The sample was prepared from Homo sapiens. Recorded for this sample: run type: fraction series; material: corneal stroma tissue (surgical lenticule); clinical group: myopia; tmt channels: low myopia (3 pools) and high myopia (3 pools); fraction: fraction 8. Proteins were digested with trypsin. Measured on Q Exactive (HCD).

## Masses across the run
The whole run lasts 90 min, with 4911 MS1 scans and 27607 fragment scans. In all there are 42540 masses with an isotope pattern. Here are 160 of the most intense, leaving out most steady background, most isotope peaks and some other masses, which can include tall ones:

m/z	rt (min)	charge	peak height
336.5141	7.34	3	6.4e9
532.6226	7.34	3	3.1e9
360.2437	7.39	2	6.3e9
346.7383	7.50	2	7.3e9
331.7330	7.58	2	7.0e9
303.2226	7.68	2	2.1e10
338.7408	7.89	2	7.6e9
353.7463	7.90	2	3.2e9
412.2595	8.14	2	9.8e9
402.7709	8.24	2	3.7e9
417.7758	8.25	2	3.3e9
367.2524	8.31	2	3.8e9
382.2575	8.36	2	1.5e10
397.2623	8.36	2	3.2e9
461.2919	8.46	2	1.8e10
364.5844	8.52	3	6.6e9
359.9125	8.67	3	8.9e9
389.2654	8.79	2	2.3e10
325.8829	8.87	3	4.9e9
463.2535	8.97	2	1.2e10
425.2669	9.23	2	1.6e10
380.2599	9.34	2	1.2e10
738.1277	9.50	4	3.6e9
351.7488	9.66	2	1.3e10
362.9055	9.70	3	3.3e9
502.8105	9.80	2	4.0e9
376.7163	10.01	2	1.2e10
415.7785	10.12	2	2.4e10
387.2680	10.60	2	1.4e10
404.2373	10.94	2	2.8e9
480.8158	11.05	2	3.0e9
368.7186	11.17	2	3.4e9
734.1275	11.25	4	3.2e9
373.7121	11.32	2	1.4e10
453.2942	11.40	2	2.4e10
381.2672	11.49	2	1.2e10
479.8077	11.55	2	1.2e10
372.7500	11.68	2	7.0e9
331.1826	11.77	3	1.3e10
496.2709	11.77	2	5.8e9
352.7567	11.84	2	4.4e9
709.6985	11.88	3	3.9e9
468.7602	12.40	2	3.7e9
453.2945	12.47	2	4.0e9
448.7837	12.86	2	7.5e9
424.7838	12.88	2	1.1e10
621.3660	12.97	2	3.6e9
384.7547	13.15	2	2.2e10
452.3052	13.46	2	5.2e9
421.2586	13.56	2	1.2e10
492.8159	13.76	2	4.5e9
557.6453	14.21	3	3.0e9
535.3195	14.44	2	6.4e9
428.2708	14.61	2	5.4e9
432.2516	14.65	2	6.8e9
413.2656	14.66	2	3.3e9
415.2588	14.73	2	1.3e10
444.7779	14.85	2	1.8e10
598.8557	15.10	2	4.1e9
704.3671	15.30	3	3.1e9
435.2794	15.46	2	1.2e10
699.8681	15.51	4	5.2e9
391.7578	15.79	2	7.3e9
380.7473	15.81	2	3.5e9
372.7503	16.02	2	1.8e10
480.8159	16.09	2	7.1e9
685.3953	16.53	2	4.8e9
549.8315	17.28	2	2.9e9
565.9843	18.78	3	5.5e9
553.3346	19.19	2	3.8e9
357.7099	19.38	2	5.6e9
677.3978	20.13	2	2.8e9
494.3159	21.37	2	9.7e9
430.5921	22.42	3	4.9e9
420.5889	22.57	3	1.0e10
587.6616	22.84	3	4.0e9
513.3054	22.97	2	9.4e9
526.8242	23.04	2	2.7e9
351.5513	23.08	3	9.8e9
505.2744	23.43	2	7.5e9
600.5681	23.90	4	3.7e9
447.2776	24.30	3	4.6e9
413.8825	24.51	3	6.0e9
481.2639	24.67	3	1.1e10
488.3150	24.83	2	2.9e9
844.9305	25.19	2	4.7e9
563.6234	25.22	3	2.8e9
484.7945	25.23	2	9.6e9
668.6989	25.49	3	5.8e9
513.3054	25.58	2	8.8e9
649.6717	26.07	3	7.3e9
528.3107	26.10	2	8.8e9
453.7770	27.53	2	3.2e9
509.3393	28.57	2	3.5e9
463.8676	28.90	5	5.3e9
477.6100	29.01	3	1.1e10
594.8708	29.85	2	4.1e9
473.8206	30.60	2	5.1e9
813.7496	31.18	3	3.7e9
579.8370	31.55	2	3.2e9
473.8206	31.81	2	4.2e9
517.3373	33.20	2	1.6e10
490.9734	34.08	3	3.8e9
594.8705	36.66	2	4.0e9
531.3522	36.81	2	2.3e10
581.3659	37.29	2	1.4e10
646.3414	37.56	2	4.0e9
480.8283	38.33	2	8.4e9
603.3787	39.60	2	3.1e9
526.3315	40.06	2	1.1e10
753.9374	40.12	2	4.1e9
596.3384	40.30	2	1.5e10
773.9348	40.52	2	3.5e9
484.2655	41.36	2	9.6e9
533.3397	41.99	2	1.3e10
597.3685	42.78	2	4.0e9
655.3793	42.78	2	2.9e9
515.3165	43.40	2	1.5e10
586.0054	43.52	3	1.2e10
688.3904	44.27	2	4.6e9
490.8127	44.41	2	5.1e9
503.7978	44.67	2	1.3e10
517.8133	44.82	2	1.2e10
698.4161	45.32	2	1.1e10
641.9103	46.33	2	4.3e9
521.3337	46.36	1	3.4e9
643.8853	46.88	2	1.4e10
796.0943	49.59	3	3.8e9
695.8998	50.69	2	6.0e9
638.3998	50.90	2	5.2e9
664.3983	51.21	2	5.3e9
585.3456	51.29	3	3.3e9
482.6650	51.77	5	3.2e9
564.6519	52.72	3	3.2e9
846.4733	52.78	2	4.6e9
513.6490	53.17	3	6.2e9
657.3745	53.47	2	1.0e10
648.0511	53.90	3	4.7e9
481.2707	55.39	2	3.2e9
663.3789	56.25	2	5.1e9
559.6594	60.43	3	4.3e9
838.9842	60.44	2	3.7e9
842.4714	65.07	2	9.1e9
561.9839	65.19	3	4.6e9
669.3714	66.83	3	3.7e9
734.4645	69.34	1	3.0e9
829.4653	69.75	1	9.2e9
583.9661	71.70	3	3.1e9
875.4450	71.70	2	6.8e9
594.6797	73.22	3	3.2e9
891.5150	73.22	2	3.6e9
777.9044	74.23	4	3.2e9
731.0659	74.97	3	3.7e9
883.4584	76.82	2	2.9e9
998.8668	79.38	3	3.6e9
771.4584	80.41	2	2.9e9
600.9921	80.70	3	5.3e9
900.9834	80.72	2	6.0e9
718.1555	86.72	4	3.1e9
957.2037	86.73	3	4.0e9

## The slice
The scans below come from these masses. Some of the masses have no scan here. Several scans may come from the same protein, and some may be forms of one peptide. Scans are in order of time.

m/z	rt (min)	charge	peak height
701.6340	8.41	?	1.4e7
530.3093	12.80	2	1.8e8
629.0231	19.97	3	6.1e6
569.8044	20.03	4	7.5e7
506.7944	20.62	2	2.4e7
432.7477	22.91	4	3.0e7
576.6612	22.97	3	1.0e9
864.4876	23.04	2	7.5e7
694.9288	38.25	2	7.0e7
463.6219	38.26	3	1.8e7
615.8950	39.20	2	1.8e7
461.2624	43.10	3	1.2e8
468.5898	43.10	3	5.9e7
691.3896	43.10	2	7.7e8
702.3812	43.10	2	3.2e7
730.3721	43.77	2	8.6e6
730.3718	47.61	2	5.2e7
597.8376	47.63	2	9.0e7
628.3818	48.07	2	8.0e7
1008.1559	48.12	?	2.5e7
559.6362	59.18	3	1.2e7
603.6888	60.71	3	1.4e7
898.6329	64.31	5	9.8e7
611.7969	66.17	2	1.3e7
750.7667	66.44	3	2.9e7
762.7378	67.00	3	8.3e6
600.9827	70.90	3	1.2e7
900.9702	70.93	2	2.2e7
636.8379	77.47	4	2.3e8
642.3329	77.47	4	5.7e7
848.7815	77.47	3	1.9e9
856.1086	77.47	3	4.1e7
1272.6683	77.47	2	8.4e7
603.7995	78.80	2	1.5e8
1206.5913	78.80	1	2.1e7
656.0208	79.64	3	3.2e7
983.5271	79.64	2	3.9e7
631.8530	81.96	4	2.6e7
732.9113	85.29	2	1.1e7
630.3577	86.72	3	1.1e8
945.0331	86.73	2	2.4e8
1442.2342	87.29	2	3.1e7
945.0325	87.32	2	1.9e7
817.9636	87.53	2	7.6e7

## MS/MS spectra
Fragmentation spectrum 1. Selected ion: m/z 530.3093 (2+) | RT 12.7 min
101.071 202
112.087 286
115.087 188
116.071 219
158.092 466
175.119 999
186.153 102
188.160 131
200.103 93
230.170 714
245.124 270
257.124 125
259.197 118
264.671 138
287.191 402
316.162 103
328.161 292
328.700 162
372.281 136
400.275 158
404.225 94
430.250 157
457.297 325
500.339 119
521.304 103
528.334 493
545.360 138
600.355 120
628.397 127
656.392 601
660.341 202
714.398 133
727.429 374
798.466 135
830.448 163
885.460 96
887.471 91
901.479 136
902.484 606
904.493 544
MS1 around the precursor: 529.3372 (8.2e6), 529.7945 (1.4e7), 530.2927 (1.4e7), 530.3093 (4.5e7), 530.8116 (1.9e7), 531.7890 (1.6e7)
Fragment ions: y1 at 175.119 | y4 at 404.225 | y7 at 660.341 | b1 at 287.191 | b2 at 400.275 | b3 at 457.297 | b4 at 528.334 | b5 at 656.392 | b6 at 727.429 | b7 at 798.466 | y1-NH3 at 158.092 | y2-NH3 at 245.124 | y3-NH3 at 316.162 | a1 at 259.197 | a2 at 372.281 | a4 at 500.339 | a5 at 628.397 | parent-H2O 2+ at 521.304 | AQ internal at 200.103 | GAQ internal at 257.124 | GAQA internal at 328.161 | Q immonium at 101.071 | R-NH3 immonium at 112.087 | tag ion at 230.170
First choice: [TMT6plex]-GLGAQAASR
Probability correct: 99%

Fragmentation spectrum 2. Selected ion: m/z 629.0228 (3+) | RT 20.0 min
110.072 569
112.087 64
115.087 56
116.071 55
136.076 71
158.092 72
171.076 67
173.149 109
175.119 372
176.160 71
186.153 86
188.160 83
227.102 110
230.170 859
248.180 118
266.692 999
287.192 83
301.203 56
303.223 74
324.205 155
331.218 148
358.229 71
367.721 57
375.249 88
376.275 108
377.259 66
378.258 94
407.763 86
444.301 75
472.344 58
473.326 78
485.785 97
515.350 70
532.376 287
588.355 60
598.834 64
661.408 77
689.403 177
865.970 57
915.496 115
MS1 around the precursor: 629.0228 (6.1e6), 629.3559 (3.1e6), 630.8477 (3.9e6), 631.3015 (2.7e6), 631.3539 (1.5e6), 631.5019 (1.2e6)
Fragment ions: y1 at 175.119 | y2 at 532.376 | y2 2+ at 266.692 | y3 2+ at 324.205 | y4 2+ at 367.721 | y6 2+ at 485.785 | y8 2+ at 598.834 | b1 at 331.218 | b2 at 444.301 | b4 at 588.355 | b5 at 689.403 | b7 at 915.496 | y1-NH3 at 158.092 | y2-NH3 at 515.350 | a1 at 303.223 | a5 at 661.408 | PE internal at 227.102 | H immonium at 110.072 | R-NH3 immonium at 112.087 | tag ion at 230.170
First choice: [TMT6plex]-TLSGTPEVHSN[Deamidated]K[TMT6plex]R
Probability correct: 99%

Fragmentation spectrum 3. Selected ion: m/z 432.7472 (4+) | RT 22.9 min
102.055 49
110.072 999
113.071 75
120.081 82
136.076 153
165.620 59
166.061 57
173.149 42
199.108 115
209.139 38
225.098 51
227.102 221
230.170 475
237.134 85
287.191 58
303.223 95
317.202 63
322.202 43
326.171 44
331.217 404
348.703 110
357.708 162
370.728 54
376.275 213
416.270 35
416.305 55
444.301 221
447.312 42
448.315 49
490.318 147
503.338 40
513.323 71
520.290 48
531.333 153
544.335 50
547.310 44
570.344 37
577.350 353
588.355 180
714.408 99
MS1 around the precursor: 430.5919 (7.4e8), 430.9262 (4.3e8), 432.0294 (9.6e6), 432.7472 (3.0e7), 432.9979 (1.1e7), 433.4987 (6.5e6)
Relative to scan 2, this peptide measures about 157.09 Da lighter. The peaks in common include scan 2's b1, b2 and b4. Moved by the same mass, divided by the ion's charge: scan 2's y8 2+ to 520.290 (y7 2+ here).
Fragment ions: y1 at 376.275 | y2 at 490.318 | y3 at 577.350 | y4 at 714.408 | y4 2+ at 357.708 | y7 2+ at 520.290 | b1 at 331.217 | b2 at 444.301 | b3 at 531.333 | b4 at 588.355 | y4-H2O 2+ at 348.703 | b3-H2O at 513.323 | b4-H2O at 570.344 | a1 at 303.223 | a2 at 416.305 | a3 at 503.338 | TP internal at 199.108 | VH-CO internal at 209.139 | HS internal at 225.098 | PE internal at 227.102 | VH internal at 237.134 | PEV internal at 326.171 | E immonium at 102.055 | H immonium at 110.072 | tag ion at 230.170
First choice: [TMT6plex]-TLSGTPEVHSNK[TMT6plex]
Probability correct: 99%

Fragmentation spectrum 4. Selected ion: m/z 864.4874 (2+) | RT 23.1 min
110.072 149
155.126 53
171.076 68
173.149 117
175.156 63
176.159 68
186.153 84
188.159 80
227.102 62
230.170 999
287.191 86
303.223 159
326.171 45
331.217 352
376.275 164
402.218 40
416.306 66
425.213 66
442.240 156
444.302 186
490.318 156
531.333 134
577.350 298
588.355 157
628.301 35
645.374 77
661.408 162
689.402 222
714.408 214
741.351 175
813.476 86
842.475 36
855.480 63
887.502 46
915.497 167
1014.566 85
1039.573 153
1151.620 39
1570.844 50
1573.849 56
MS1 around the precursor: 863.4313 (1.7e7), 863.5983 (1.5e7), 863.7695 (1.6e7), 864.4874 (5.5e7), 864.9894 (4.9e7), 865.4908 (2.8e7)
The same neutral mass as scan 3, at another charge and at about the same time. Shared peaks include that scan's b1, b2, b3, b4, y1, y2, y3 and y4.
Fragment ions: y1 at 376.275 | y2 at 490.318 | y3 at 577.350 | y4 at 714.408 | y5 at 813.476 | y7 at 1039.573 | b1 at 331.217 | b2 at 444.302 | b3 at 531.333 | b4 at 588.355 | b5 at 689.402 | b7 at 915.497 | b8 at 1014.566 | b9 at 1151.620 | a1 at 303.223 | a2 at 416.306 | a5 at 661.408 | a7 at 887.502 | parent-H2O 2+ at 855.480 | PE internal at 227.102 | PEV internal at 326.171 | H immonium at 110.072 | tag ion at 230.170
First choice: [TMT6plex]-TLSGTPEVHSNK[TMT6plex]
Probability correct: 99%

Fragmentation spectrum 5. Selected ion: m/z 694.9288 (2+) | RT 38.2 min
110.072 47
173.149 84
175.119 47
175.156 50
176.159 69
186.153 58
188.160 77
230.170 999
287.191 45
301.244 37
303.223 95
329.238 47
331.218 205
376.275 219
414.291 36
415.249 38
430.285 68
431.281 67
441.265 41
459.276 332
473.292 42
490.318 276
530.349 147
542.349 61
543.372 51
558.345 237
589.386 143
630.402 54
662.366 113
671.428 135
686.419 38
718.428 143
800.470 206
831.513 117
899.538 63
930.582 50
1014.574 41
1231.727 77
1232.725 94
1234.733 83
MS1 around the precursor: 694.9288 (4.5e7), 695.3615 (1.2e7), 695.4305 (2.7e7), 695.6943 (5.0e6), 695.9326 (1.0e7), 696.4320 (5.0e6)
Fragment ions: y1 at 376.275 | y2 at 490.318 | y3 at 589.386 | y4 at 718.428 | y5 at 831.513 | y6 at 930.582 | b1 at 331.218 | b2 at 459.276 | b3 at 558.345 | b4 at 671.428 | b5 at 800.470 | b6 at 899.538 | y2-NH3 at 473.292 | b2-H2O at 441.265 | a1 at 303.223 | a2 at 431.281 | a3 at 530.349 | parent-NH3 2+ at 686.419 | tag ion at 230.170
First choice: [TMT6plex]-TQVIEVNK[TMT6plex]
Probability correct: 99%

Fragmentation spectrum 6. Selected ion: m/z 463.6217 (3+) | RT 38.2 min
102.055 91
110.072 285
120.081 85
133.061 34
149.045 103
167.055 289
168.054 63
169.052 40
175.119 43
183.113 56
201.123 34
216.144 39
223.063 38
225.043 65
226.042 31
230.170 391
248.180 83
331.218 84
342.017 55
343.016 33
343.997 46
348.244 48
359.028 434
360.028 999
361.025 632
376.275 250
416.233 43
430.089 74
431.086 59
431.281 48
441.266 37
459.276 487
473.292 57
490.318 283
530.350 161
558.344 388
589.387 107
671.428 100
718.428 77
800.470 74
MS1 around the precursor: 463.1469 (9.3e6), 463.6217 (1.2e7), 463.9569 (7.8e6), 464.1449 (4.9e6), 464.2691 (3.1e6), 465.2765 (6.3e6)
The same neutral mass as scan 5, in a different charge state and at about the same time. Recurring here: that scan's b2, b3, b4, b5, y1, y2, y3 and y4.
Fragment ions: y1 at 376.275 | y2 at 490.318 | y3 at 589.387 | y4 at 718.428 | b1 at 331.218 | b2 at 459.276 | b3 at 558.344 | b4 at 671.428 | b5 at 800.470 | y2-NH3 at 473.292 | b2-H2O at 441.266 | a2 at 431.281 | a3 at 530.350 | E immonium at 102.055 | tag ion at 230.170
First choice: [TMT6plex]-TQVIEVNK[TMT6plex]
Probability correct: 99%

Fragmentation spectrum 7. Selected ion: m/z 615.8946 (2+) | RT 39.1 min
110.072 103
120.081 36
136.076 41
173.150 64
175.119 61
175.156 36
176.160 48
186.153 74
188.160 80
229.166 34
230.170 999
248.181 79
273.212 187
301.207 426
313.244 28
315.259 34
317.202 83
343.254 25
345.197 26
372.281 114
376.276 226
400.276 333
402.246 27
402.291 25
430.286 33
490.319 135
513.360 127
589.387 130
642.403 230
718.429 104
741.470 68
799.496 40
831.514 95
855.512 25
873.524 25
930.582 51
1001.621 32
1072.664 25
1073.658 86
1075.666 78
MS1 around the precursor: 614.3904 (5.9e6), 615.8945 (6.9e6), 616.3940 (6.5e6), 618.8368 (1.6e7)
Fragment ions: y1 at 376.276 | y2 at 490.319 | y3 at 589.387 | y4 at 718.429 | y5 at 831.514 | y6 at 930.582 | b1 at 301.207 | b2 at 400.276 | b3 at 513.360 | b4 at 642.403 | b5 at 741.470 | b6 at 855.512 | a1 at 273.212 | a2 at 372.281 | tag ion at 230.170
First choice: [TMT6plex]-AVIEVNK[TMT6plex]
Probability correct: 99%

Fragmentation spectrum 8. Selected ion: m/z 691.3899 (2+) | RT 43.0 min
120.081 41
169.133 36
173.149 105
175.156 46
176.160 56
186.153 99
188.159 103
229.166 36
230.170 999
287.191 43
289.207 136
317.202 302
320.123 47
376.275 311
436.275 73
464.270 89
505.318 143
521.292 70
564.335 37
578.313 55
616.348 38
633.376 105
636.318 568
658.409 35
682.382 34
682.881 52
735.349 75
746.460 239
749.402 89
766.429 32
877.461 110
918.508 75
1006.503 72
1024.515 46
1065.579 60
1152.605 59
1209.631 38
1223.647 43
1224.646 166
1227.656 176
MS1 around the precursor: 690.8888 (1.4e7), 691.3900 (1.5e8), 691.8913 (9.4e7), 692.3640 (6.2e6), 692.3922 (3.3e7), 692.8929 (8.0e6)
Fragment ions: y1 at 376.275 | y2 at 505.318 | y3 at 633.376 | y4 at 746.460 | y6 at 918.508 | y7 at 1065.579 | b1 at 317.202 | b2 at 464.270 | b3 at 521.292 | b4 at 636.318 | b5 at 749.402 | b6 at 877.461 | b7 at 1006.503 | y3-NH3 at 616.348 | a1 at 289.207 | a2 at 436.275 | parent-H2O 2+ at 682.382 | parent-NH3 2+ at 682.881 | FGD internal at 320.123 | F immonium at 120.081 | tag ion at 230.170
First choice: [TMT6plex]-SFGDLQEK[TMT6plex]
Probability correct: 99%

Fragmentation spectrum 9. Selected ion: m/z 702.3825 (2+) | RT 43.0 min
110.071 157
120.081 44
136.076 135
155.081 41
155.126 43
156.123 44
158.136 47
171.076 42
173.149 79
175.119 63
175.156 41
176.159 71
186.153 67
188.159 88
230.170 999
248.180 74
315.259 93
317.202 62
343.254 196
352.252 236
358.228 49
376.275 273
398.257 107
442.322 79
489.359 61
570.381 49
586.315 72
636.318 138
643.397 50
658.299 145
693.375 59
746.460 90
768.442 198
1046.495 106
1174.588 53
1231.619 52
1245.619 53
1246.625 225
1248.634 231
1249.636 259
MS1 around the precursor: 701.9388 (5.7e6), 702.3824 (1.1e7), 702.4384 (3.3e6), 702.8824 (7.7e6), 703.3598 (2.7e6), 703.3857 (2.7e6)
Fragment ions: y1 at 376.275 | y4 at 768.442 | b1 at 317.202 | b4 at 636.318 | parent-H2O 2+ at 693.375 | F immonium at 120.081 | tag ion at 230.170
First choice: [TMT6plex]-SFGDLQEK[TMT6plex] plus a sodium ion in place of a proton (+21.982 Da), site not determined
Probability correct: 40%

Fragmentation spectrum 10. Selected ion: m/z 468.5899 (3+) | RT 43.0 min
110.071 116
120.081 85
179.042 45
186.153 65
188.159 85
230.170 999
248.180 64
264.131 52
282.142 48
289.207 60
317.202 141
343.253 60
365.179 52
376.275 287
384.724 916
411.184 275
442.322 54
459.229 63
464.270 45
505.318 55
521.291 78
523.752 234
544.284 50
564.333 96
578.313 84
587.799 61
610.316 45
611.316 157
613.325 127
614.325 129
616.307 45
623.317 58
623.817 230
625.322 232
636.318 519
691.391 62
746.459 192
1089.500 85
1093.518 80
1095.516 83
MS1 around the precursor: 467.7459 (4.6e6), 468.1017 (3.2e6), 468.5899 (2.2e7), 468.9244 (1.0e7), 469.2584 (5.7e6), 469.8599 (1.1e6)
Relative to scan 8, this peptide measures about 21.98 Da heavier. The peaks in common include scan 8's b1, b2, b3, b4 and y1.
Fragment ions: y1 at 376.275 | y4 2+ at 384.724 | y7 2+ at 544.284 | b1 at 317.202 | b2 at 464.270 | b3 at 521.291 | b4 at 636.318 | a1 at 289.207 | F immonium at 120.081 | tag ion at 230.170
First choice: [TMT6plex]-SFGDLQEK[TMT6plex] plus a sodium ion in place of a proton (+21.982 Da), site not determined
Probability correct: 90%

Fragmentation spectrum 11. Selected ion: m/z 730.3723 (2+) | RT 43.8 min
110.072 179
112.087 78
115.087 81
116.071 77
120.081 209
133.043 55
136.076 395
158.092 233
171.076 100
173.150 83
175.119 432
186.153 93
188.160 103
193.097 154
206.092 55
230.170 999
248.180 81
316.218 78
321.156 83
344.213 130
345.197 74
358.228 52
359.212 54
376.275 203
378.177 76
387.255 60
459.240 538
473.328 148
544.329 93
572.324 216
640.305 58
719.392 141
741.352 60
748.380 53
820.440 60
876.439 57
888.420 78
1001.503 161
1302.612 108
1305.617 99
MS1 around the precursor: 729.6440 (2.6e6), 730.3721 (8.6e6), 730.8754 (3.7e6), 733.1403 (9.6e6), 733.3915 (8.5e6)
Fragment ions: y1 at 175.119 | y6 at 640.305 | y7 at 741.352 | y8 at 888.420 | y9 at 1001.503 | b1 at 344.213 | b2 at 459.240 | b3 at 572.324 | b4 at 719.392 | b5 at 820.440 | y1-NH3 at 158.092 | y2-NH3 at 321.156 | y3-NH3 at 378.177 | a1 at 316.218 | a3 at 544.329 | R-NH3 immonium at 112.087 | F immonium at 120.081 | Y immonium at 136.076 | tag ion at 230.170
First choice: [TMT6plex]-NN[Deamidated]LFTSSAGYR
Probability correct: 90%
Next best: [TMT6plex]-N[Deamidated]NLFTSSAGYR, probability 10%
Too few site-determining ions to place the modification firmly.

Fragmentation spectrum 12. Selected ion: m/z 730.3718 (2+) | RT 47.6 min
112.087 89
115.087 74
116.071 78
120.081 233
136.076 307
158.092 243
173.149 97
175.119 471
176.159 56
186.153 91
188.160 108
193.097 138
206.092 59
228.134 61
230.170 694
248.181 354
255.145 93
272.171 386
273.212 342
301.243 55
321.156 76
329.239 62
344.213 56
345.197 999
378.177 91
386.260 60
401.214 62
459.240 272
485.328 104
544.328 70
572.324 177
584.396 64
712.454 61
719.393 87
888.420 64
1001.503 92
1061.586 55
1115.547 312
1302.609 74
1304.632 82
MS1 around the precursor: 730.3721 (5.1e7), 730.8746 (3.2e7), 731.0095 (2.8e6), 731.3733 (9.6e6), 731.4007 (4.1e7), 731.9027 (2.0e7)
Same precursor as scan 11, but 4 min later. A modification may sit on another residue here, which would move the fragments between the two sites. Recurring here: that scan's b2, b3, b4, y1, y8 and y9.
Fragment ions: y1 at 175.119 | y8 at 888.420 | y9 at 1001.503 | y10 at 1115.547 | b1 at 345.197 | b2 at 459.240 | b3 at 572.324 | b4 at 719.393 | y1-NH3 at 158.092 | y2-NH3 at 321.156 | y3-NH3 at 378.177 | a3 at 544.328 | NL internal at 228.134 | R-NH3 immonium at 112.087 | F immonium at 120.081 | Y immonium at 136.076 | tag ion at 230.170
First choice: [TMT6plex]-N[Deamidated]NLFTSSAGYR
Probability correct: 98%

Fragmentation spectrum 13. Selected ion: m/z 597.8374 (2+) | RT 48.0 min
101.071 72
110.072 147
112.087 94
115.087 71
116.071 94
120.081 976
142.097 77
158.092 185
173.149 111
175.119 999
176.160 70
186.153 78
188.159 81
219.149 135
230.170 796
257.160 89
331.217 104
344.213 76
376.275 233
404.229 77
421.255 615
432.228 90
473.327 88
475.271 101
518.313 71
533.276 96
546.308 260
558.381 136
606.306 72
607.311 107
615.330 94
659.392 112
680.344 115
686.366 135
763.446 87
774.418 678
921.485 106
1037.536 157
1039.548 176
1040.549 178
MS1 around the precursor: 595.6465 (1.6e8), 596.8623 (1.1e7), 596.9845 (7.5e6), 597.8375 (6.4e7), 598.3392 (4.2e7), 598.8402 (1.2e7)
Fragment ions: y1 at 175.119 | y3 at 421.255 | b1 at 331.217 | b3 at 475.271 | b4 at 546.308 | b5 at 659.392 | b6 at 774.418 | b7 at 921.485 | y1-NH3 at 158.092 | y2-NH3 at 257.160 | a4 at 518.313 | R-NH3 immonium at 112.087 | F immonium at 120.081 | tag ion at 230.170
First choice: [TMT6plex]-TGSALDFVR
Probability correct: 99%

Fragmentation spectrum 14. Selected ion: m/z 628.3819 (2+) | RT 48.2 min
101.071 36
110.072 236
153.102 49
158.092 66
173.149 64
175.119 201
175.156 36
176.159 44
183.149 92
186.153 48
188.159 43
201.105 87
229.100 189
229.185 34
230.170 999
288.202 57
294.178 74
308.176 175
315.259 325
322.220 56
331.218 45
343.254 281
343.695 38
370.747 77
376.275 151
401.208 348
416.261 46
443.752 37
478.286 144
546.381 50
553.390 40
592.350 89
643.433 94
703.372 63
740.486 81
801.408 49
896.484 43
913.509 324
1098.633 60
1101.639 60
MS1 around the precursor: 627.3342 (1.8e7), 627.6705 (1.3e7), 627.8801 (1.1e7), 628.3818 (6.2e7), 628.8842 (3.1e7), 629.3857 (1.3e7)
Fragment ions: y1 at 175.119 | y2 at 288.202 | y3 at 416.261 | y6 at 703.372 | y8 at 913.509 | b1 at 343.254 | b3 at 553.390 | y1-NH3 at 158.092 | y8-NH3 at 896.484 | a1 at 315.259 | Q immonium at 101.071 | tag ion at 230.170
First choice: [TMT6plex]-LPIGTQ[Deamidated]QIR
Probability correct: 90%
Next best: [TMT6plex]-LPIGTQQ[Deamidated]IR, probability 5%
Too few site-determining ions to place the modification firmly.

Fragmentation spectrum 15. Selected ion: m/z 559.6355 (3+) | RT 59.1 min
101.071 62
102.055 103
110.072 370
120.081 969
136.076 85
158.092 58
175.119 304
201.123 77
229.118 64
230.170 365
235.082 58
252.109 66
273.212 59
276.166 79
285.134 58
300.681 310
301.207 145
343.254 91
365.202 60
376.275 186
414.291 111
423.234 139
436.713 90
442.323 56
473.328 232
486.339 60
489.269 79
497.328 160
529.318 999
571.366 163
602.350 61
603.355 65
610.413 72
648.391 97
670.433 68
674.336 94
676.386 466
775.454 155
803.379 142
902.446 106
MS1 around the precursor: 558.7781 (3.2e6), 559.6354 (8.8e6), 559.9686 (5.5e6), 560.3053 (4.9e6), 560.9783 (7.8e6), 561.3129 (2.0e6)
Fragment ions: y1 at 175.119 | y2 at 276.166 | y3 at 423.234 | y5 at 674.336 | y6 at 803.379 | y7 at 902.446 | b1 at 301.207 | b2 at 414.291 | b3 at 529.318 | b4 at 676.386 | b5 at 775.454 | y1-NH3 at 158.092 | a1 at 273.212 | a4 at 648.391 | LD-CO internal at 201.123 | LD internal at 229.118 | NH internal at 252.109 | HF internal at 285.134 | E immonium at 102.055 | H immonium at 110.072 | F immonium at 120.081 | tag ion at 230.170
First choice: [TMT6plex]-ALDFVVENHFTR
Probability correct: 99%

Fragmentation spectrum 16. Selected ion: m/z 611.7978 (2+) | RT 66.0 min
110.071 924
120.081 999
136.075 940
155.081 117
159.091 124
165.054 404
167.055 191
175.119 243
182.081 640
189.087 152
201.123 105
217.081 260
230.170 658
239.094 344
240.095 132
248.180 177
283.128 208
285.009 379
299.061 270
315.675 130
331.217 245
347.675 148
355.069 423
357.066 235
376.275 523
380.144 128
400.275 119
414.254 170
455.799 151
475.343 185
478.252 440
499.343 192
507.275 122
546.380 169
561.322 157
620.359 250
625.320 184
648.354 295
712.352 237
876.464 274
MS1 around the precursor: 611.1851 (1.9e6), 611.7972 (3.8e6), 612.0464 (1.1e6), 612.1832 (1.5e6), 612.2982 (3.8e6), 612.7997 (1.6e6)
Fragment ions: y1 at 182.081 | y2 at 283.128 | b1 at 331.217 | b2 at 478.252 | b3 at 625.320 | b4 at 712.352 | y3-H2O at 380.144 | b2-CH4SO at 414.254 | b3-CH4SO at 561.322 | b4-CH4SO at 648.354 | b6-CH4SO at 876.464 | F immonium at 120.081 | Y immonium at 136.075 | tag ion at 230.170
First choice: [TMT6plex]-TM[Oxidation]FSLDTY
Probability correct: 99%

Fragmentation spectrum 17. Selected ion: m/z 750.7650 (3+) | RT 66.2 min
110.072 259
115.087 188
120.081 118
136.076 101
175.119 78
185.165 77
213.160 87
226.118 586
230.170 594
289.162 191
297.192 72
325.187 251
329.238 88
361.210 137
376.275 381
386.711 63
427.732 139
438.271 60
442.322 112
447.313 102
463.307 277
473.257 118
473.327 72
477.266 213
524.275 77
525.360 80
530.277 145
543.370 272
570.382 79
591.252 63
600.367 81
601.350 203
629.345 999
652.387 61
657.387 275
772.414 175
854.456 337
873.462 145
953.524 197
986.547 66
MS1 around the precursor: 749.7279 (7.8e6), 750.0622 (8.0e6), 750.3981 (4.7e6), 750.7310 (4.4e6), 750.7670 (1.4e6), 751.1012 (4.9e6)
Fragment ions: y1 at 376.275 | y2 at 463.307 | y3 at 600.367 | y4 at 657.387 | y5 at 772.414 | y5 2+ at 386.711 | y6 at 873.462 | y7 at 986.547 | b3 at 473.257 | b4 at 530.277 | b5 at 629.345 | b7 at 854.456 | b8 at 953.524 | a5 at 601.350 | VI-CO internal at 185.165 | VI internal at 213.160 | PQ internal at 226.118 | VPQ internal at 325.187 | PQVI internal at 438.271 | H immonium at 110.072 | tag ion at 230.170
First choice: [TMT6plex]-AGDGVPQVIVVLTDGHSK[TMT6plex]
Probability correct: 99%

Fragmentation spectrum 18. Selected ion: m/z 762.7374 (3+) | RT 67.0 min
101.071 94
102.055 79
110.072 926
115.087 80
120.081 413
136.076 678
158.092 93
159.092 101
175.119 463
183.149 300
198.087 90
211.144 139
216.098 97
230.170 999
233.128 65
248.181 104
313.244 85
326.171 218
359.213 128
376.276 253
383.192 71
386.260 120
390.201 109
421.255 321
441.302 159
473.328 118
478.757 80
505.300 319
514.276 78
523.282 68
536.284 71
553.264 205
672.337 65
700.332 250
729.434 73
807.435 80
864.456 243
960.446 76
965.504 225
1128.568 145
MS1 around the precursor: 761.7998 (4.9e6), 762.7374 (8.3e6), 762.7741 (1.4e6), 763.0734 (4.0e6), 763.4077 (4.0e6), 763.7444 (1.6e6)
Fragment ions: y1 at 175.119 | y3 at 421.255 | y4 at 536.284 | y7 at 807.435 | y8 at 864.456 | y9 at 965.504 | y10 at 1128.568 | b2 at 505.300 | b8 2+ at 523.282 | y1-NH3 at 158.092 | b2-CH4SO at 441.302 | b7-H2O 2+ at 478.757 | b8-H2O 2+ at 514.276 | GSA-H2O internal at 198.087 | GSA internal at 216.098 | PLD internal at 326.171 | PLDG internal at 383.192 | F immonium at 120.081 | Y immonium at 136.076 | tag ion at 230.170
First choice: M[Oxidation]K[TMT6plex]PLDGSALYTGSALDFVR
Probability correct: 98%

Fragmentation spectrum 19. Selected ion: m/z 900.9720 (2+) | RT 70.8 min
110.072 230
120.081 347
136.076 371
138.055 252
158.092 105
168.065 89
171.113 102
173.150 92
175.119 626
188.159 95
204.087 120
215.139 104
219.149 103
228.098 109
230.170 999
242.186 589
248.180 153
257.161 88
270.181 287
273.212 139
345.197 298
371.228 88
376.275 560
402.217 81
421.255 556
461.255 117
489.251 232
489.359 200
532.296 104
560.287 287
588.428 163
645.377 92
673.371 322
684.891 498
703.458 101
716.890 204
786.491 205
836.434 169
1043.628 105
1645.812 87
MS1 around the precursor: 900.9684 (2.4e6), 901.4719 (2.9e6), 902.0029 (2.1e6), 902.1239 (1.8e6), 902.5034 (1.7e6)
Fragment ions: y1 at 175.119 | y3 at 421.255 | b1 at 345.197 | b2 at 402.217 | b3 at 489.251 | b4 at 560.287 | b5 at 673.371 | b6 at 836.434 | y1-NH3 at 158.092 | y2-NH3 at 257.161 | a3 at 461.255 | a4 at 532.296 | a5 at 645.377 | F immonium at 120.081 | Y immonium at 136.076 | tag ion at 230.170
First choice: [TMT6plex]-DGSALYTGSALDFVR
Probability correct: 99%

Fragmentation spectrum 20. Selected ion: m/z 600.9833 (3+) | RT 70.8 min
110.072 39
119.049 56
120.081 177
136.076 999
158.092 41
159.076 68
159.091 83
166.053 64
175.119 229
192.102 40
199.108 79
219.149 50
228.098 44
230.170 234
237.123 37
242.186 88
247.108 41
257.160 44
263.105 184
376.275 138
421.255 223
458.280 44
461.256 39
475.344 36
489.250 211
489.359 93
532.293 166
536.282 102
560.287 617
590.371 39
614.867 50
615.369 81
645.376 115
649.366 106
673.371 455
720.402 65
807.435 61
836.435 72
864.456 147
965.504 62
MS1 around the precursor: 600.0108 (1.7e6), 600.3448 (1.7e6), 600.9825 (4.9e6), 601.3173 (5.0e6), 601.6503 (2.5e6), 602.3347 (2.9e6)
The same neutral mass as scan 19, at another charge and at about the same time. Shared peaks include that scan's b3, b4, b5, b6, y1 and y3.
Fragment ions: y1 at 175.119 | y3 at 421.255 | y4 at 536.282 | y5 at 649.366 | y6 at 720.402 | y7 at 807.435 | y8 at 864.456 | y9 at 965.504 | b3 at 489.250 | b4 at 560.287 | b5 at 673.371 | b6 at 836.435 | y1-NH3 at 158.092 | y2-NH3 at 257.160 | a3 at 461.256 | a4 at 532.293 | a5 at 645.376 | SA internal at 159.076 | F immonium at 120.081 | Y immonium at 136.076 | tag ion at 230.170
First choice: [TMT6plex]-DGSALYTGSALDFVR
Probability correct: 99%

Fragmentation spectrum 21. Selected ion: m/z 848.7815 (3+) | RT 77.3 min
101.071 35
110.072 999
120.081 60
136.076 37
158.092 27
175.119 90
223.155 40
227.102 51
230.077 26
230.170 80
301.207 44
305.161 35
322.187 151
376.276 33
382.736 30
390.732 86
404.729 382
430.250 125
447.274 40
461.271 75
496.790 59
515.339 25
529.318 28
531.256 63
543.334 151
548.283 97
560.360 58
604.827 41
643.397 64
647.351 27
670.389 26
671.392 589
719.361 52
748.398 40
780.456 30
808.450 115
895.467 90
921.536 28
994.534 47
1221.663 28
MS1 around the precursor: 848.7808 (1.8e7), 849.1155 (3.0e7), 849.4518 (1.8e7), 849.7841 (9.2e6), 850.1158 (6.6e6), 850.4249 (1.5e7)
Fragment ions: y1 at 175.119 | y2 at 322.187 | y4 at 548.283 | y5 at 647.351 | y6 at 748.398 | y7 at 895.467 | y8 at 994.534 | y10 at 1221.663 | b1 at 301.207 | b2 at 430.250 | b3 at 543.334 | b4 at 671.392 | b5 at 808.450 | b5 2+ at 404.729 | b6 at 921.536 | b6 2+ at 461.271 | b7 2+ at 496.790 | b9 2+ at 604.827 | b11 2+ at 719.361 | y1-NH3 at 158.092 | y2-NH3 at 305.161 | y4-NH3 at 531.256 | a3 at 515.339 | a4 at 643.397 | a5 at 780.456 | PE internal at 227.102 | DN internal at 230.077 | Q immonium at 101.071 | H immonium at 110.072 | F immonium at 120.081 | tag ion at 230.170
First choice: [TMT6plex]-AELQHIATDDNLVFTVPEFR
Probability correct: 99%

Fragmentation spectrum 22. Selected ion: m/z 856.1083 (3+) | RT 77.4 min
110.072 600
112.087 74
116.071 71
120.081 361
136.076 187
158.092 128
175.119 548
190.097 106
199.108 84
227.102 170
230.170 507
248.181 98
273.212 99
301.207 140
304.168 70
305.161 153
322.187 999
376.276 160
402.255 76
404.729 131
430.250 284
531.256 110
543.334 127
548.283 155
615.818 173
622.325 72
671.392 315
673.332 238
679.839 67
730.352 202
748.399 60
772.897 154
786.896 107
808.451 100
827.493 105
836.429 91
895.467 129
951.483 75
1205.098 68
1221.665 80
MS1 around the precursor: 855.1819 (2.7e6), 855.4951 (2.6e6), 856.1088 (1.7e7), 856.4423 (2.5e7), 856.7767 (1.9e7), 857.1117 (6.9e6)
Compared with scan 21, the neutral mass is about 21.98 Da heavier. Recurring here: that scan's b5, b5 2+, y1, y2, y4, y6, y7 and y10. Moved by the same mass, divided by the ion's charge: scan 21's b9 2+ to 615.818, b11 2+ to 730.352.
Fragment ions: y1 at 175.119 | y2 at 322.187 | y4 at 548.283 | y6 at 748.399 | y7 at 895.467 | y10 at 1221.665 | b1 at 301.207 | b2 at 430.250 | b3 at 543.334 | b4 at 671.392 | b5 at 808.451 | b5 2+ at 404.729 | b9 2+ at 615.818 | b10 2+ at 673.332 | b11 2+ at 730.352 | b12 2+ at 786.896 | b13 2+ at 836.429 | y1-NH3 at 158.092 | y2-NH3 at 305.161 | y4-NH3 at 531.256 | b15-H2O 2+ at 951.483 | a1 at 273.212 | a2 at 402.255 | PE-CO internal at 199.108 | PE internal at 227.102 | H immonium at 110.072 | R-NH3 immonium at 112.087 | F immonium at 120.081 | tag ion at 230.170
First choice: [TMT6plex]-AELQHIATDDNLVFTVPEFR with a sodium ion in place of a proton (+21.982 Da) (unlocalised)
Probability correct: 90%

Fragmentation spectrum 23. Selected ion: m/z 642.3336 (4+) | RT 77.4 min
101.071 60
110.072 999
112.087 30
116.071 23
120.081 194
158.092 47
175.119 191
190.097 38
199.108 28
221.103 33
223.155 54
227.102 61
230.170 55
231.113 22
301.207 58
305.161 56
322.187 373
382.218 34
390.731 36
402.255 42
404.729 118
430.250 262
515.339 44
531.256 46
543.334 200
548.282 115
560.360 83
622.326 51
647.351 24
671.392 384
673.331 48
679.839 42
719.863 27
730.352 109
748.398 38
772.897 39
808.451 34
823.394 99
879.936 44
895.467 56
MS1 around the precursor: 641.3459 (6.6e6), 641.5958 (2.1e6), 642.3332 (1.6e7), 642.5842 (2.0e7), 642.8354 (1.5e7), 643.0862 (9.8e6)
Same neutral mass as scan 22, at another charge and at about the same time. A modification may sit on another residue here, which would move the fragments between the two sites. The peaks in common include that scan's b5 2+, b10 2+, b11 2+, y1, y2, y4, y6 and y7.
Fragment ions: y1 at 175.119 | y2 at 322.187 | y4 at 548.282 | y5 at 647.351 | y6 at 748.398 | y7 at 895.467 | y11 2+ at 679.839 | y14 2+ at 823.394 | y15 2+ at 879.936 | b1 at 301.207 | b2 at 430.250 | b3 at 543.334 | b4 at 671.392 | b5 at 808.451 | b5 2+ at 404.729 | b10 2+ at 673.331 | b11 2+ at 730.352 | y1-NH3 at 158.092 | y2-NH3 at 305.161 | y4-NH3 at 531.256 | a2 at 402.255 | a3 at 515.339 | PE-CO internal at 199.108 | PE internal at 227.102 | Q immonium at 101.071 | H immonium at 110.072 | R-NH3 immonium at 112.087 | F immonium at 120.081 | tag ion at 230.170
First choice: [TMT6plex]-AELQHIATDDNLVFTVPEFR plus a sodium ion in place of a proton (+21.982 Da), site not determined
Probability correct: 90%

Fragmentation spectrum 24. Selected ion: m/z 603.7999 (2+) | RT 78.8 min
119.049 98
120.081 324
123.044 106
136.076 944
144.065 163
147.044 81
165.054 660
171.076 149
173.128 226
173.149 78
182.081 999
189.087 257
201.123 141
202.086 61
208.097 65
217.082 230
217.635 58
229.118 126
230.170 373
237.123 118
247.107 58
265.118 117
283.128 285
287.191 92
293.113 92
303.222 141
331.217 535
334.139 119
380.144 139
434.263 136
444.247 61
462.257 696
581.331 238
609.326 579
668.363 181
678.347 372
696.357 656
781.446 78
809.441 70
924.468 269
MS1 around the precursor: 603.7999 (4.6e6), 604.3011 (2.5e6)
Compared with scan 16, this peptide measures about 16.00 Da lighter. Recurring here: scan 16's b1, y1 and y2. Shifted by that mass: that scan's b2 to 462.257, b3 to 609.326, b4 to 696.357.
Fragment ions: y1 at 182.081 | y2 at 283.128 | b1 at 331.217 | b2 at 462.257 | b3 at 609.326 | b4 at 696.357 | b5 at 809.441 | b6 at 924.468 | y2-H2O at 265.118 | y3-H2O at 380.144 | b2-H2O at 444.247 | b4-H2O at 678.347 | a1 at 303.222 | a2 at 434.263 | a3 at 581.331 | a4 at 668.363 | a5 at 781.446 | SL-CO internal at 173.128 | DT-CO internal at 189.087 | SL internal at 201.123 | DT internal at 217.082 | LD internal at 229.118 | F immonium at 120.081 | Y immonium at 136.076 | tag ion at 230.170
First choice: [TMT6plex]-TMFSLDTY
Probability correct: 99%

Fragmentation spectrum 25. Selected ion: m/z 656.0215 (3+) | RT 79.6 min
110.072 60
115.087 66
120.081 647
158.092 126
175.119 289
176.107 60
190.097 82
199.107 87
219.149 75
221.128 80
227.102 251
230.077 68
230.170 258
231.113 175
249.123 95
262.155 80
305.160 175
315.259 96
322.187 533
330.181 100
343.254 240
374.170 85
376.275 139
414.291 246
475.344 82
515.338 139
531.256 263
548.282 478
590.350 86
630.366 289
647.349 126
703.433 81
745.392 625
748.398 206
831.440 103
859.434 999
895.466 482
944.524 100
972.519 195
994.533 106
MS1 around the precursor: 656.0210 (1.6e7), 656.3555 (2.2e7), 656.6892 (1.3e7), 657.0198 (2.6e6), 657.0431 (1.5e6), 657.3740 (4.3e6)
Compared with scan 21, this peptide measures about 578.28 Da lighter. The peaks in common include that scan's y1, y2, y4, y5, y6, y7 and y8. Shifted by that mass: scan 21's b6 to 343.254 (b1 here).
Fragment ions: y1 at 175.119 | y2 at 322.187 | y4 at 548.282 | y5 at 647.349 | y6 at 748.398 | y7 at 895.466 | y8 at 994.533 | b1 at 343.254 | b2 at 414.291 | b3 at 515.338 | b4 at 630.366 | b5 at 745.392 | b6 at 859.434 | b7 at 972.519 | y1-NH3 at 158.092 | y2-NH3 at 305.160 | y4-NH3 at 531.256 | a1 at 315.259 | a6 at 831.440 | a7 at 944.524 | PE-CO internal at 199.107 | FT-CO internal at 221.128 | PE internal at 227.102 | DN internal at 230.077 | FT-H2O internal at 231.113 | FT internal at 249.123 | PEF internal at 374.170 | F immonium at 120.081 | tag ion at 230.170
First choice: [TMT6plex]-IATDDNLVFTVPEFR
Probability correct: 99%

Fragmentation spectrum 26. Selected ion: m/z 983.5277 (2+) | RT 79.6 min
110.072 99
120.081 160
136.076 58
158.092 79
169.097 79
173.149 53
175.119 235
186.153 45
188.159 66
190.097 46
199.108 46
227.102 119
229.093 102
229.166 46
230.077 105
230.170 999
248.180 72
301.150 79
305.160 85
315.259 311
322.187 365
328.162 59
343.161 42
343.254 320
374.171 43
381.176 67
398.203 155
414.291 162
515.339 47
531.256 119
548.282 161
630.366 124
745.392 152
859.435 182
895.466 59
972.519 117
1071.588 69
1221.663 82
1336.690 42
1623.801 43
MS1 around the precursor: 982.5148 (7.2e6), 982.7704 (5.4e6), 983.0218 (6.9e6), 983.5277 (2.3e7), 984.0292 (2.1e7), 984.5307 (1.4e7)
The same neutral mass as scan 25, in a different charge state and at about the same time. Recurring here: scan 25's b4, b5, b6, b7, y1, y2, y4 and y7.
Fragment ions: y1 at 175.119 | y2 at 322.187 | y4 at 548.282 | y7 at 895.466 | y10 at 1221.663 | y11 at 1336.690 | y14 at 1623.801 | b1 at 343.254 | b2 at 414.291 | b3 at 515.339 | b4 at 630.366 | b5 at 745.392 | b6 at 859.435 | b7 at 972.519 | b8 at 1071.588 | y1-NH3 at 158.092 | y2-NH3 at 305.160 | y4-NH3 at 531.256 | a1 at 315.259 | PE-CO internal at 199.108 | PE internal at 227.102 | DN internal at 230.077 | DNL internal at 343.161 | PEF internal at 374.171 | F immonium at 120.081 | tag ion at 230.170
First choice: [TMT6plex]-IATDDNLVFTVPEFR
Probability correct: 99%

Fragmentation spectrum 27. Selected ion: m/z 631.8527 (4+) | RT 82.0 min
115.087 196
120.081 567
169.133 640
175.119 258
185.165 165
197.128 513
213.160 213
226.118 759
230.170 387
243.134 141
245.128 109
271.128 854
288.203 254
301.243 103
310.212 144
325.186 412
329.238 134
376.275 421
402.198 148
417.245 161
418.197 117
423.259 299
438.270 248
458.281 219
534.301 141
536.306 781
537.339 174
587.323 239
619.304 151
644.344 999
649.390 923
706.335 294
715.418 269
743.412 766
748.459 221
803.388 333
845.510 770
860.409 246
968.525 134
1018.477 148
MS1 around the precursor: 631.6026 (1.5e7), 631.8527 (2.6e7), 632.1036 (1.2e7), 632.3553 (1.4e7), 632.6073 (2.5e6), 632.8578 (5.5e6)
Fragment ions: y1 at 175.119 | y2 at 288.203 | y3 at 417.245 | y5 at 619.304 | y6 at 706.335 | y7 at 803.388 | y7 2+ at 402.198 | y8 at 860.409 | y10 at 1018.477 | b1 at 329.238 | b2 at 458.281 | b3 at 587.323 | b4 at 644.344 | b5 at 743.412 | b7 at 968.525 | a1 at 301.243 | a5 at 715.418 | AGP internal at 226.118 | VPQ internal at 325.186 | PQVL internal at 438.270 | PQVLV internal at 537.339 | tag ion at 230.170
First choice: [TMT6plex]-VEEGVPQVLVLISAGPSSDEIR selected as M+1
Probability correct: 99%

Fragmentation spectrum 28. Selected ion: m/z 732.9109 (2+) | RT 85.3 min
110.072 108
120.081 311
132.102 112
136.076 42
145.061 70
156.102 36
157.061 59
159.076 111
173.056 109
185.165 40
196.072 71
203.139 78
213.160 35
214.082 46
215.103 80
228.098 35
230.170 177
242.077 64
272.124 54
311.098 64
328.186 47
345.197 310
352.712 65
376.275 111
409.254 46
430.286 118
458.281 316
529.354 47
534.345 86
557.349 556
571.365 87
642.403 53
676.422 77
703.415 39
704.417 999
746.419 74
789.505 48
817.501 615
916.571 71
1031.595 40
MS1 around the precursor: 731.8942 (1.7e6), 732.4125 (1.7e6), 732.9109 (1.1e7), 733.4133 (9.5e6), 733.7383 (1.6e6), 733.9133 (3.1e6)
Fragment ions: y1 at 132.102 | y2 at 203.139 | b1 at 345.197 | b2 at 458.281 | b3 at 557.349 | b4 at 704.417 | b5 at 817.501 | b6 at 916.571 | b7 at 1031.595 | a2 at 430.286 | a3 at 529.354 | a4 at 676.422 | a5 at 789.505 | GS internal at 145.061 | SA internal at 159.076 | DG internal at 173.056 | IV-CO internal at 185.165 | IV internal at 213.160 | VD internal at 215.103 | VDG internal at 272.124 | LVD internal at 328.186 | F immonium at 120.081 | tag ion at 230.170
First choice: [TMT6plex]-DIVFLVDGSSAL
Probability correct: 99%

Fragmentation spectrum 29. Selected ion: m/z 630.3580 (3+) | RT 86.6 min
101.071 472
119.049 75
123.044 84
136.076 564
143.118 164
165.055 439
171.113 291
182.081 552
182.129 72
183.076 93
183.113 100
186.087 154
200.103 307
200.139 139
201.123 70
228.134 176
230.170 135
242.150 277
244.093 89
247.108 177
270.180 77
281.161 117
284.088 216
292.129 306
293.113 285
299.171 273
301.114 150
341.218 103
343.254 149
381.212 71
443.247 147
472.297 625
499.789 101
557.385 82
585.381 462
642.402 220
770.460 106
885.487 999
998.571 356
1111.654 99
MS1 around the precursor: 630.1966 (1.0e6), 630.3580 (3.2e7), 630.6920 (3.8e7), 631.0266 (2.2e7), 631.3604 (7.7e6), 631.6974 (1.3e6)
Fragment ions: y1 at 182.081 | b1 at 343.254 | b2 at 472.297 | b3 at 585.381 | b4 at 642.402 | b5 at 770.460 | b6 at 885.487 | b7 at 998.571 | b8 at 1111.654 | y2-H2O at 292.129 | y2-NH3 at 293.113 | a3 at 557.385 | IG-CO internal at 143.118 | IG internal at 171.113 | GQ internal at 186.087 | AQ internal at 200.103 | QV-CO internal at 200.139 | QV internal at 228.134 | IQ internal at 242.150 | QD internal at 244.093 | VAV internal at 270.180 | IGQ internal at 299.171 | GQD internal at 301.114 | IQV internal at 341.218 | Q immonium at 101.071 | Y immonium at 136.076 | tag ion at 230.170
First choice: [TMT6plex]-LEIGQDLIQVAVAQY
Probability correct: 99%

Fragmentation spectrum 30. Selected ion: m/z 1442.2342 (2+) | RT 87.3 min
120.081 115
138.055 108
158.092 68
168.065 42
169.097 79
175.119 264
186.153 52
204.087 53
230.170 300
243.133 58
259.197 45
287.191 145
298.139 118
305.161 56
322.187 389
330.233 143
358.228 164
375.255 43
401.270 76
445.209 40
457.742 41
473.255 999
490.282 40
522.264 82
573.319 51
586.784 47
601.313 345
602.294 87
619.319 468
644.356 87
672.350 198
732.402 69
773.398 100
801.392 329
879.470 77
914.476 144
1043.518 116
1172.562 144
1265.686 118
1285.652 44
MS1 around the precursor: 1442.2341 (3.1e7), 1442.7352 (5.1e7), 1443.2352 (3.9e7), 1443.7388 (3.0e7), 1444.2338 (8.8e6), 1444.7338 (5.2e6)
Fragment ions: y1 at 175.119 | y2 at 322.187 | y4 at 522.264 | y5 at 619.319 | y6 at 732.402 | y7 at 879.470 | y11 at 1265.686 | b1 at 287.191 | b2 at 358.228 | b3 at 473.255 | b4 at 601.313 | b5 at 672.350 | b6 at 801.392 | b7 at 914.476 | b8 at 1043.518 | b9 at 1172.562 | b10 at 1285.652 | y1-NH3 at 158.092 | y2-NH3 at 305.161 | y5-NH3 at 602.294 | a1 at 259.197 | a2 at 330.233 | a4 at 573.319 | a5 at 644.356 | a6 at 773.398 | PA internal at 169.097 | EL internal at 243.133 | PAE internal at 298.139 | PAEF internal at 445.209 | F immonium at 120.081 | tag ion at 230.170
First choice: [TMT6plex]-GADQAELEEIAFDSSLVFIPAEFR
Probability correct: 99%

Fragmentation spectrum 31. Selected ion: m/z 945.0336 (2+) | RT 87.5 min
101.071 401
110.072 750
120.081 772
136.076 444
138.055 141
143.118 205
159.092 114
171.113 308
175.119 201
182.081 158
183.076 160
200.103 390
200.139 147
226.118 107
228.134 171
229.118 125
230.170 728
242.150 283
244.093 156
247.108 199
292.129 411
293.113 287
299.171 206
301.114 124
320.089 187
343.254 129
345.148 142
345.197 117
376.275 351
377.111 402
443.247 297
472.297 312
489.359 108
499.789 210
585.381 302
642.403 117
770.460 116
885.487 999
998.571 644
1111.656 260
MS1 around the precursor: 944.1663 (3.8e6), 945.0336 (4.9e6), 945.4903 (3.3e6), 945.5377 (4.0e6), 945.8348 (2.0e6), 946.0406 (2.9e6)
The same neutral mass as scan 29, in a different charge state. Shared peaks include that scan's b2, b3, b4, b5, b6, b7, b8 and y1.
Fragment ions: y1 at 182.081 | b1 at 343.254 | b2 at 472.297 | b3 at 585.381 | b4 at 642.403 | b5 at 770.460 | b6 at 885.487 | b7 at 998.571 | b8 at 1111.656 | y2-H2O at 292.129 | y2-NH3 at 293.113 | AVA internal at 242.150 | IGQ internal at 299.171 | GQD internal at 301.114 | Q immonium at 101.071 | Y immonium at 136.076 | tag ion at 230.170
First choice: [TMT6plex]-LEIGQDLIQVAVAQY
Probability correct: 99%

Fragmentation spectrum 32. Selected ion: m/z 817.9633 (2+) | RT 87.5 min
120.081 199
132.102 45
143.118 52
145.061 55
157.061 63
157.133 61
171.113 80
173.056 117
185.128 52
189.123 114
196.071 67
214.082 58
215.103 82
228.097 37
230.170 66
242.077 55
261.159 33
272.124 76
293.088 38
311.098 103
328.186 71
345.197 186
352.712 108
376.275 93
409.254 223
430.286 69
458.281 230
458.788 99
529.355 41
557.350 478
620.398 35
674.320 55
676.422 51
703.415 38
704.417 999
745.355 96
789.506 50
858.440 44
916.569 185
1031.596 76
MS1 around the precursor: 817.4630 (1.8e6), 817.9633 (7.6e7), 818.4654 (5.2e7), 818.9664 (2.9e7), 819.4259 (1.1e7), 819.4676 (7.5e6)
Against scan 28, the neutral mass is about 170.10 Da heavier. Recurring here: that scan's b1, b2, b3, b4, b6, b7 and y1.
Fragment ions: y1 at 132.102 | y2 at 189.123 | b1 at 345.197 | b2 at 458.281 | b3 at 557.350 | b4 at 704.417 | b6 at 916.569 | b7 at 1031.596 | y2-H2O at 171.113 | a2 at 430.286 | a3 at 529.355 | a4 at 676.422 | GS internal at 145.061 | AL-CO internal at 157.133 | DG internal at 173.056 | AL internal at 185.128 | VD internal at 215.103 | FL internal at 261.159 | VDG internal at 272.124 | LVD internal at 328.186 | F immonium at 120.081 | tag ion at 230.170
First choice: [TMT6plex]-DIVFLVDGSSALGL
Probability correct: 99%

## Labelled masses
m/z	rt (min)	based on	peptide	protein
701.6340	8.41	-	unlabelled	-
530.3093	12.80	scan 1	[TMT6plex]-GLGAQAASR	COL6A3
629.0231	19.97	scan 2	[TMT6plex]-TLSGTPEVHSN[Deamidated]K[TMT6plex]R	COL6A3
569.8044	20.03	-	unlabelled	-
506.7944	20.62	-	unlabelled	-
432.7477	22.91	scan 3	[TMT6plex]-TLSGTPEVHSNK[TMT6plex]	COL6A3
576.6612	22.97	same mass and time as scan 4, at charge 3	[TMT6plex]-TLSGTPEVHSNK[TMT6plex]	COL6A3
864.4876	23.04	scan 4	[TMT6plex]-TLSGTPEVHSNK[TMT6plex]	COL6A3
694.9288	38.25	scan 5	[TMT6plex]-TQVIEVNK[TMT6plex]	COL6A3
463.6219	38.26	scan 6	[TMT6plex]-TQVIEVNK[TMT6plex]	COL6A3
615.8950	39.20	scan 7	[TMT6plex]-AVIEVNK[TMT6plex]	a variant or close relative of COL6A3
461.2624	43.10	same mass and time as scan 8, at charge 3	[TMT6plex]-SFGDLQEK[TMT6plex]	COL6A3
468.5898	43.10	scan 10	[TMT6plex]-SFGDLQEK[TMT6plex] with a sodium ion in place of a proton (+21.982 Da) (unlocalised)	COL6A3
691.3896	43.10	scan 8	[TMT6plex]-SFGDLQEK[TMT6plex]	COL6A3
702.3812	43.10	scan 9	[TMT6plex]-SFGDLQEK[TMT6plex] + a sodium ion in place of a proton (+21.982 Da) (site open) (only a guess)	COL6A3, if the peptide is right
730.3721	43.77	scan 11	[TMT6plex]-NN[Deamidated]LFTSSAGYR (site uncertain)	COL6A3
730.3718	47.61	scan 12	[TMT6plex]-N[Deamidated]NLFTSSAGYR	COL6A3
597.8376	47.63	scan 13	[TMT6plex]-TGSALDFVR	COL6A3
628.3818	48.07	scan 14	[TMT6plex]-LPIGTQ[Deamidated]QIR (site uncertain)	COL6A3
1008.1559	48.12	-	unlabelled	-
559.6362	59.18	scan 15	[TMT6plex]-ALDFVVENHFTR	COL6A3
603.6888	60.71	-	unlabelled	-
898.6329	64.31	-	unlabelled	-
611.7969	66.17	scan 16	[TMT6plex]-TM[Oxidation]FSLDTY	COL6A3
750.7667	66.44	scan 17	[TMT6plex]-AGDGVPQVIVVLTDGHSK[TMT6plex]	COL6A3
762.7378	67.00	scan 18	M[Oxidation]K[TMT6plex]PLDGSALYTGSALDFVR	COL6A3
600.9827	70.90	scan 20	[TMT6plex]-DGSALYTGSALDFVR	COL6A3
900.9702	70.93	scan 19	[TMT6plex]-DGSALYTGSALDFVR	COL6A3
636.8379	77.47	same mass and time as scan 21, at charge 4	[TMT6plex]-AELQHIATDDNLVFTVPEFR	COL6A3
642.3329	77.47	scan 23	[TMT6plex]-AELQHIATDDNLVFTVPEFR plus a sodium ion in place of a proton (+21.982 Da), site not determined	COL6A3
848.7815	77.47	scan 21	[TMT6plex]-AELQHIATDDNLVFTVPEFR	COL6A3
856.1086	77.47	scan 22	[TMT6plex]-AELQHIATDDNLVFTVPEFR and a sodium ion in place of a proton (+21.982 Da), position not fixed by the fragments	COL6A3
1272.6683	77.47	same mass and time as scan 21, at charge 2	[TMT6plex]-AELQHIATDDNLVFTVPEFR	COL6A3
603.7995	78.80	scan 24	[TMT6plex]-TMFSLDTY	COL6A3
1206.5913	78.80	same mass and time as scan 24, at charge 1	[TMT6plex]-TMFSLDTY	COL6A3
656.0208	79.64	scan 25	[TMT6plex]-IATDDNLVFTVPEFR	COL6A3
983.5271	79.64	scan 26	[TMT6plex]-IATDDNLVFTVPEFR	COL6A3
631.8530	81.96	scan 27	[TMT6plex]-VEEGVPQVLVLISAGPSSDEIR selected as M+1	COL6A3
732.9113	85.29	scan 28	[TMT6plex]-DIVFLVDGSSAL	COL6A3
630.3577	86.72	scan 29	[TMT6plex]-LEIGQDLIQVAVAQY	COL6A3
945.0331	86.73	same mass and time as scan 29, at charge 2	[TMT6plex]-LEIGQDLIQVAVAQY	COL6A3
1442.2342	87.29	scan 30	[TMT6plex]-GADQAELEEIAFDSSLVFIPAEFR	COL6A3
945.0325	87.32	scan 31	[TMT6plex]-LEIGQDLIQVAVAQY	COL6A3
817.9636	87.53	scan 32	[TMT6plex]-DIVFLVDGSSALGL	COL6A3

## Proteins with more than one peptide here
- Scans 1, 2, 3, 4, 5, 6, 7, 8, 10, 11, 12, 13, 14, 15, 16, 17, 18, 19, 20, 21, 22, 23, 24, 25, 26, 27, 28, 29, 30, 31 and 32: 21 peptides of Collagen alpha-3(VI) chain (COL6A3, P12111) or of its close relatives. Scan 9 may belong here too.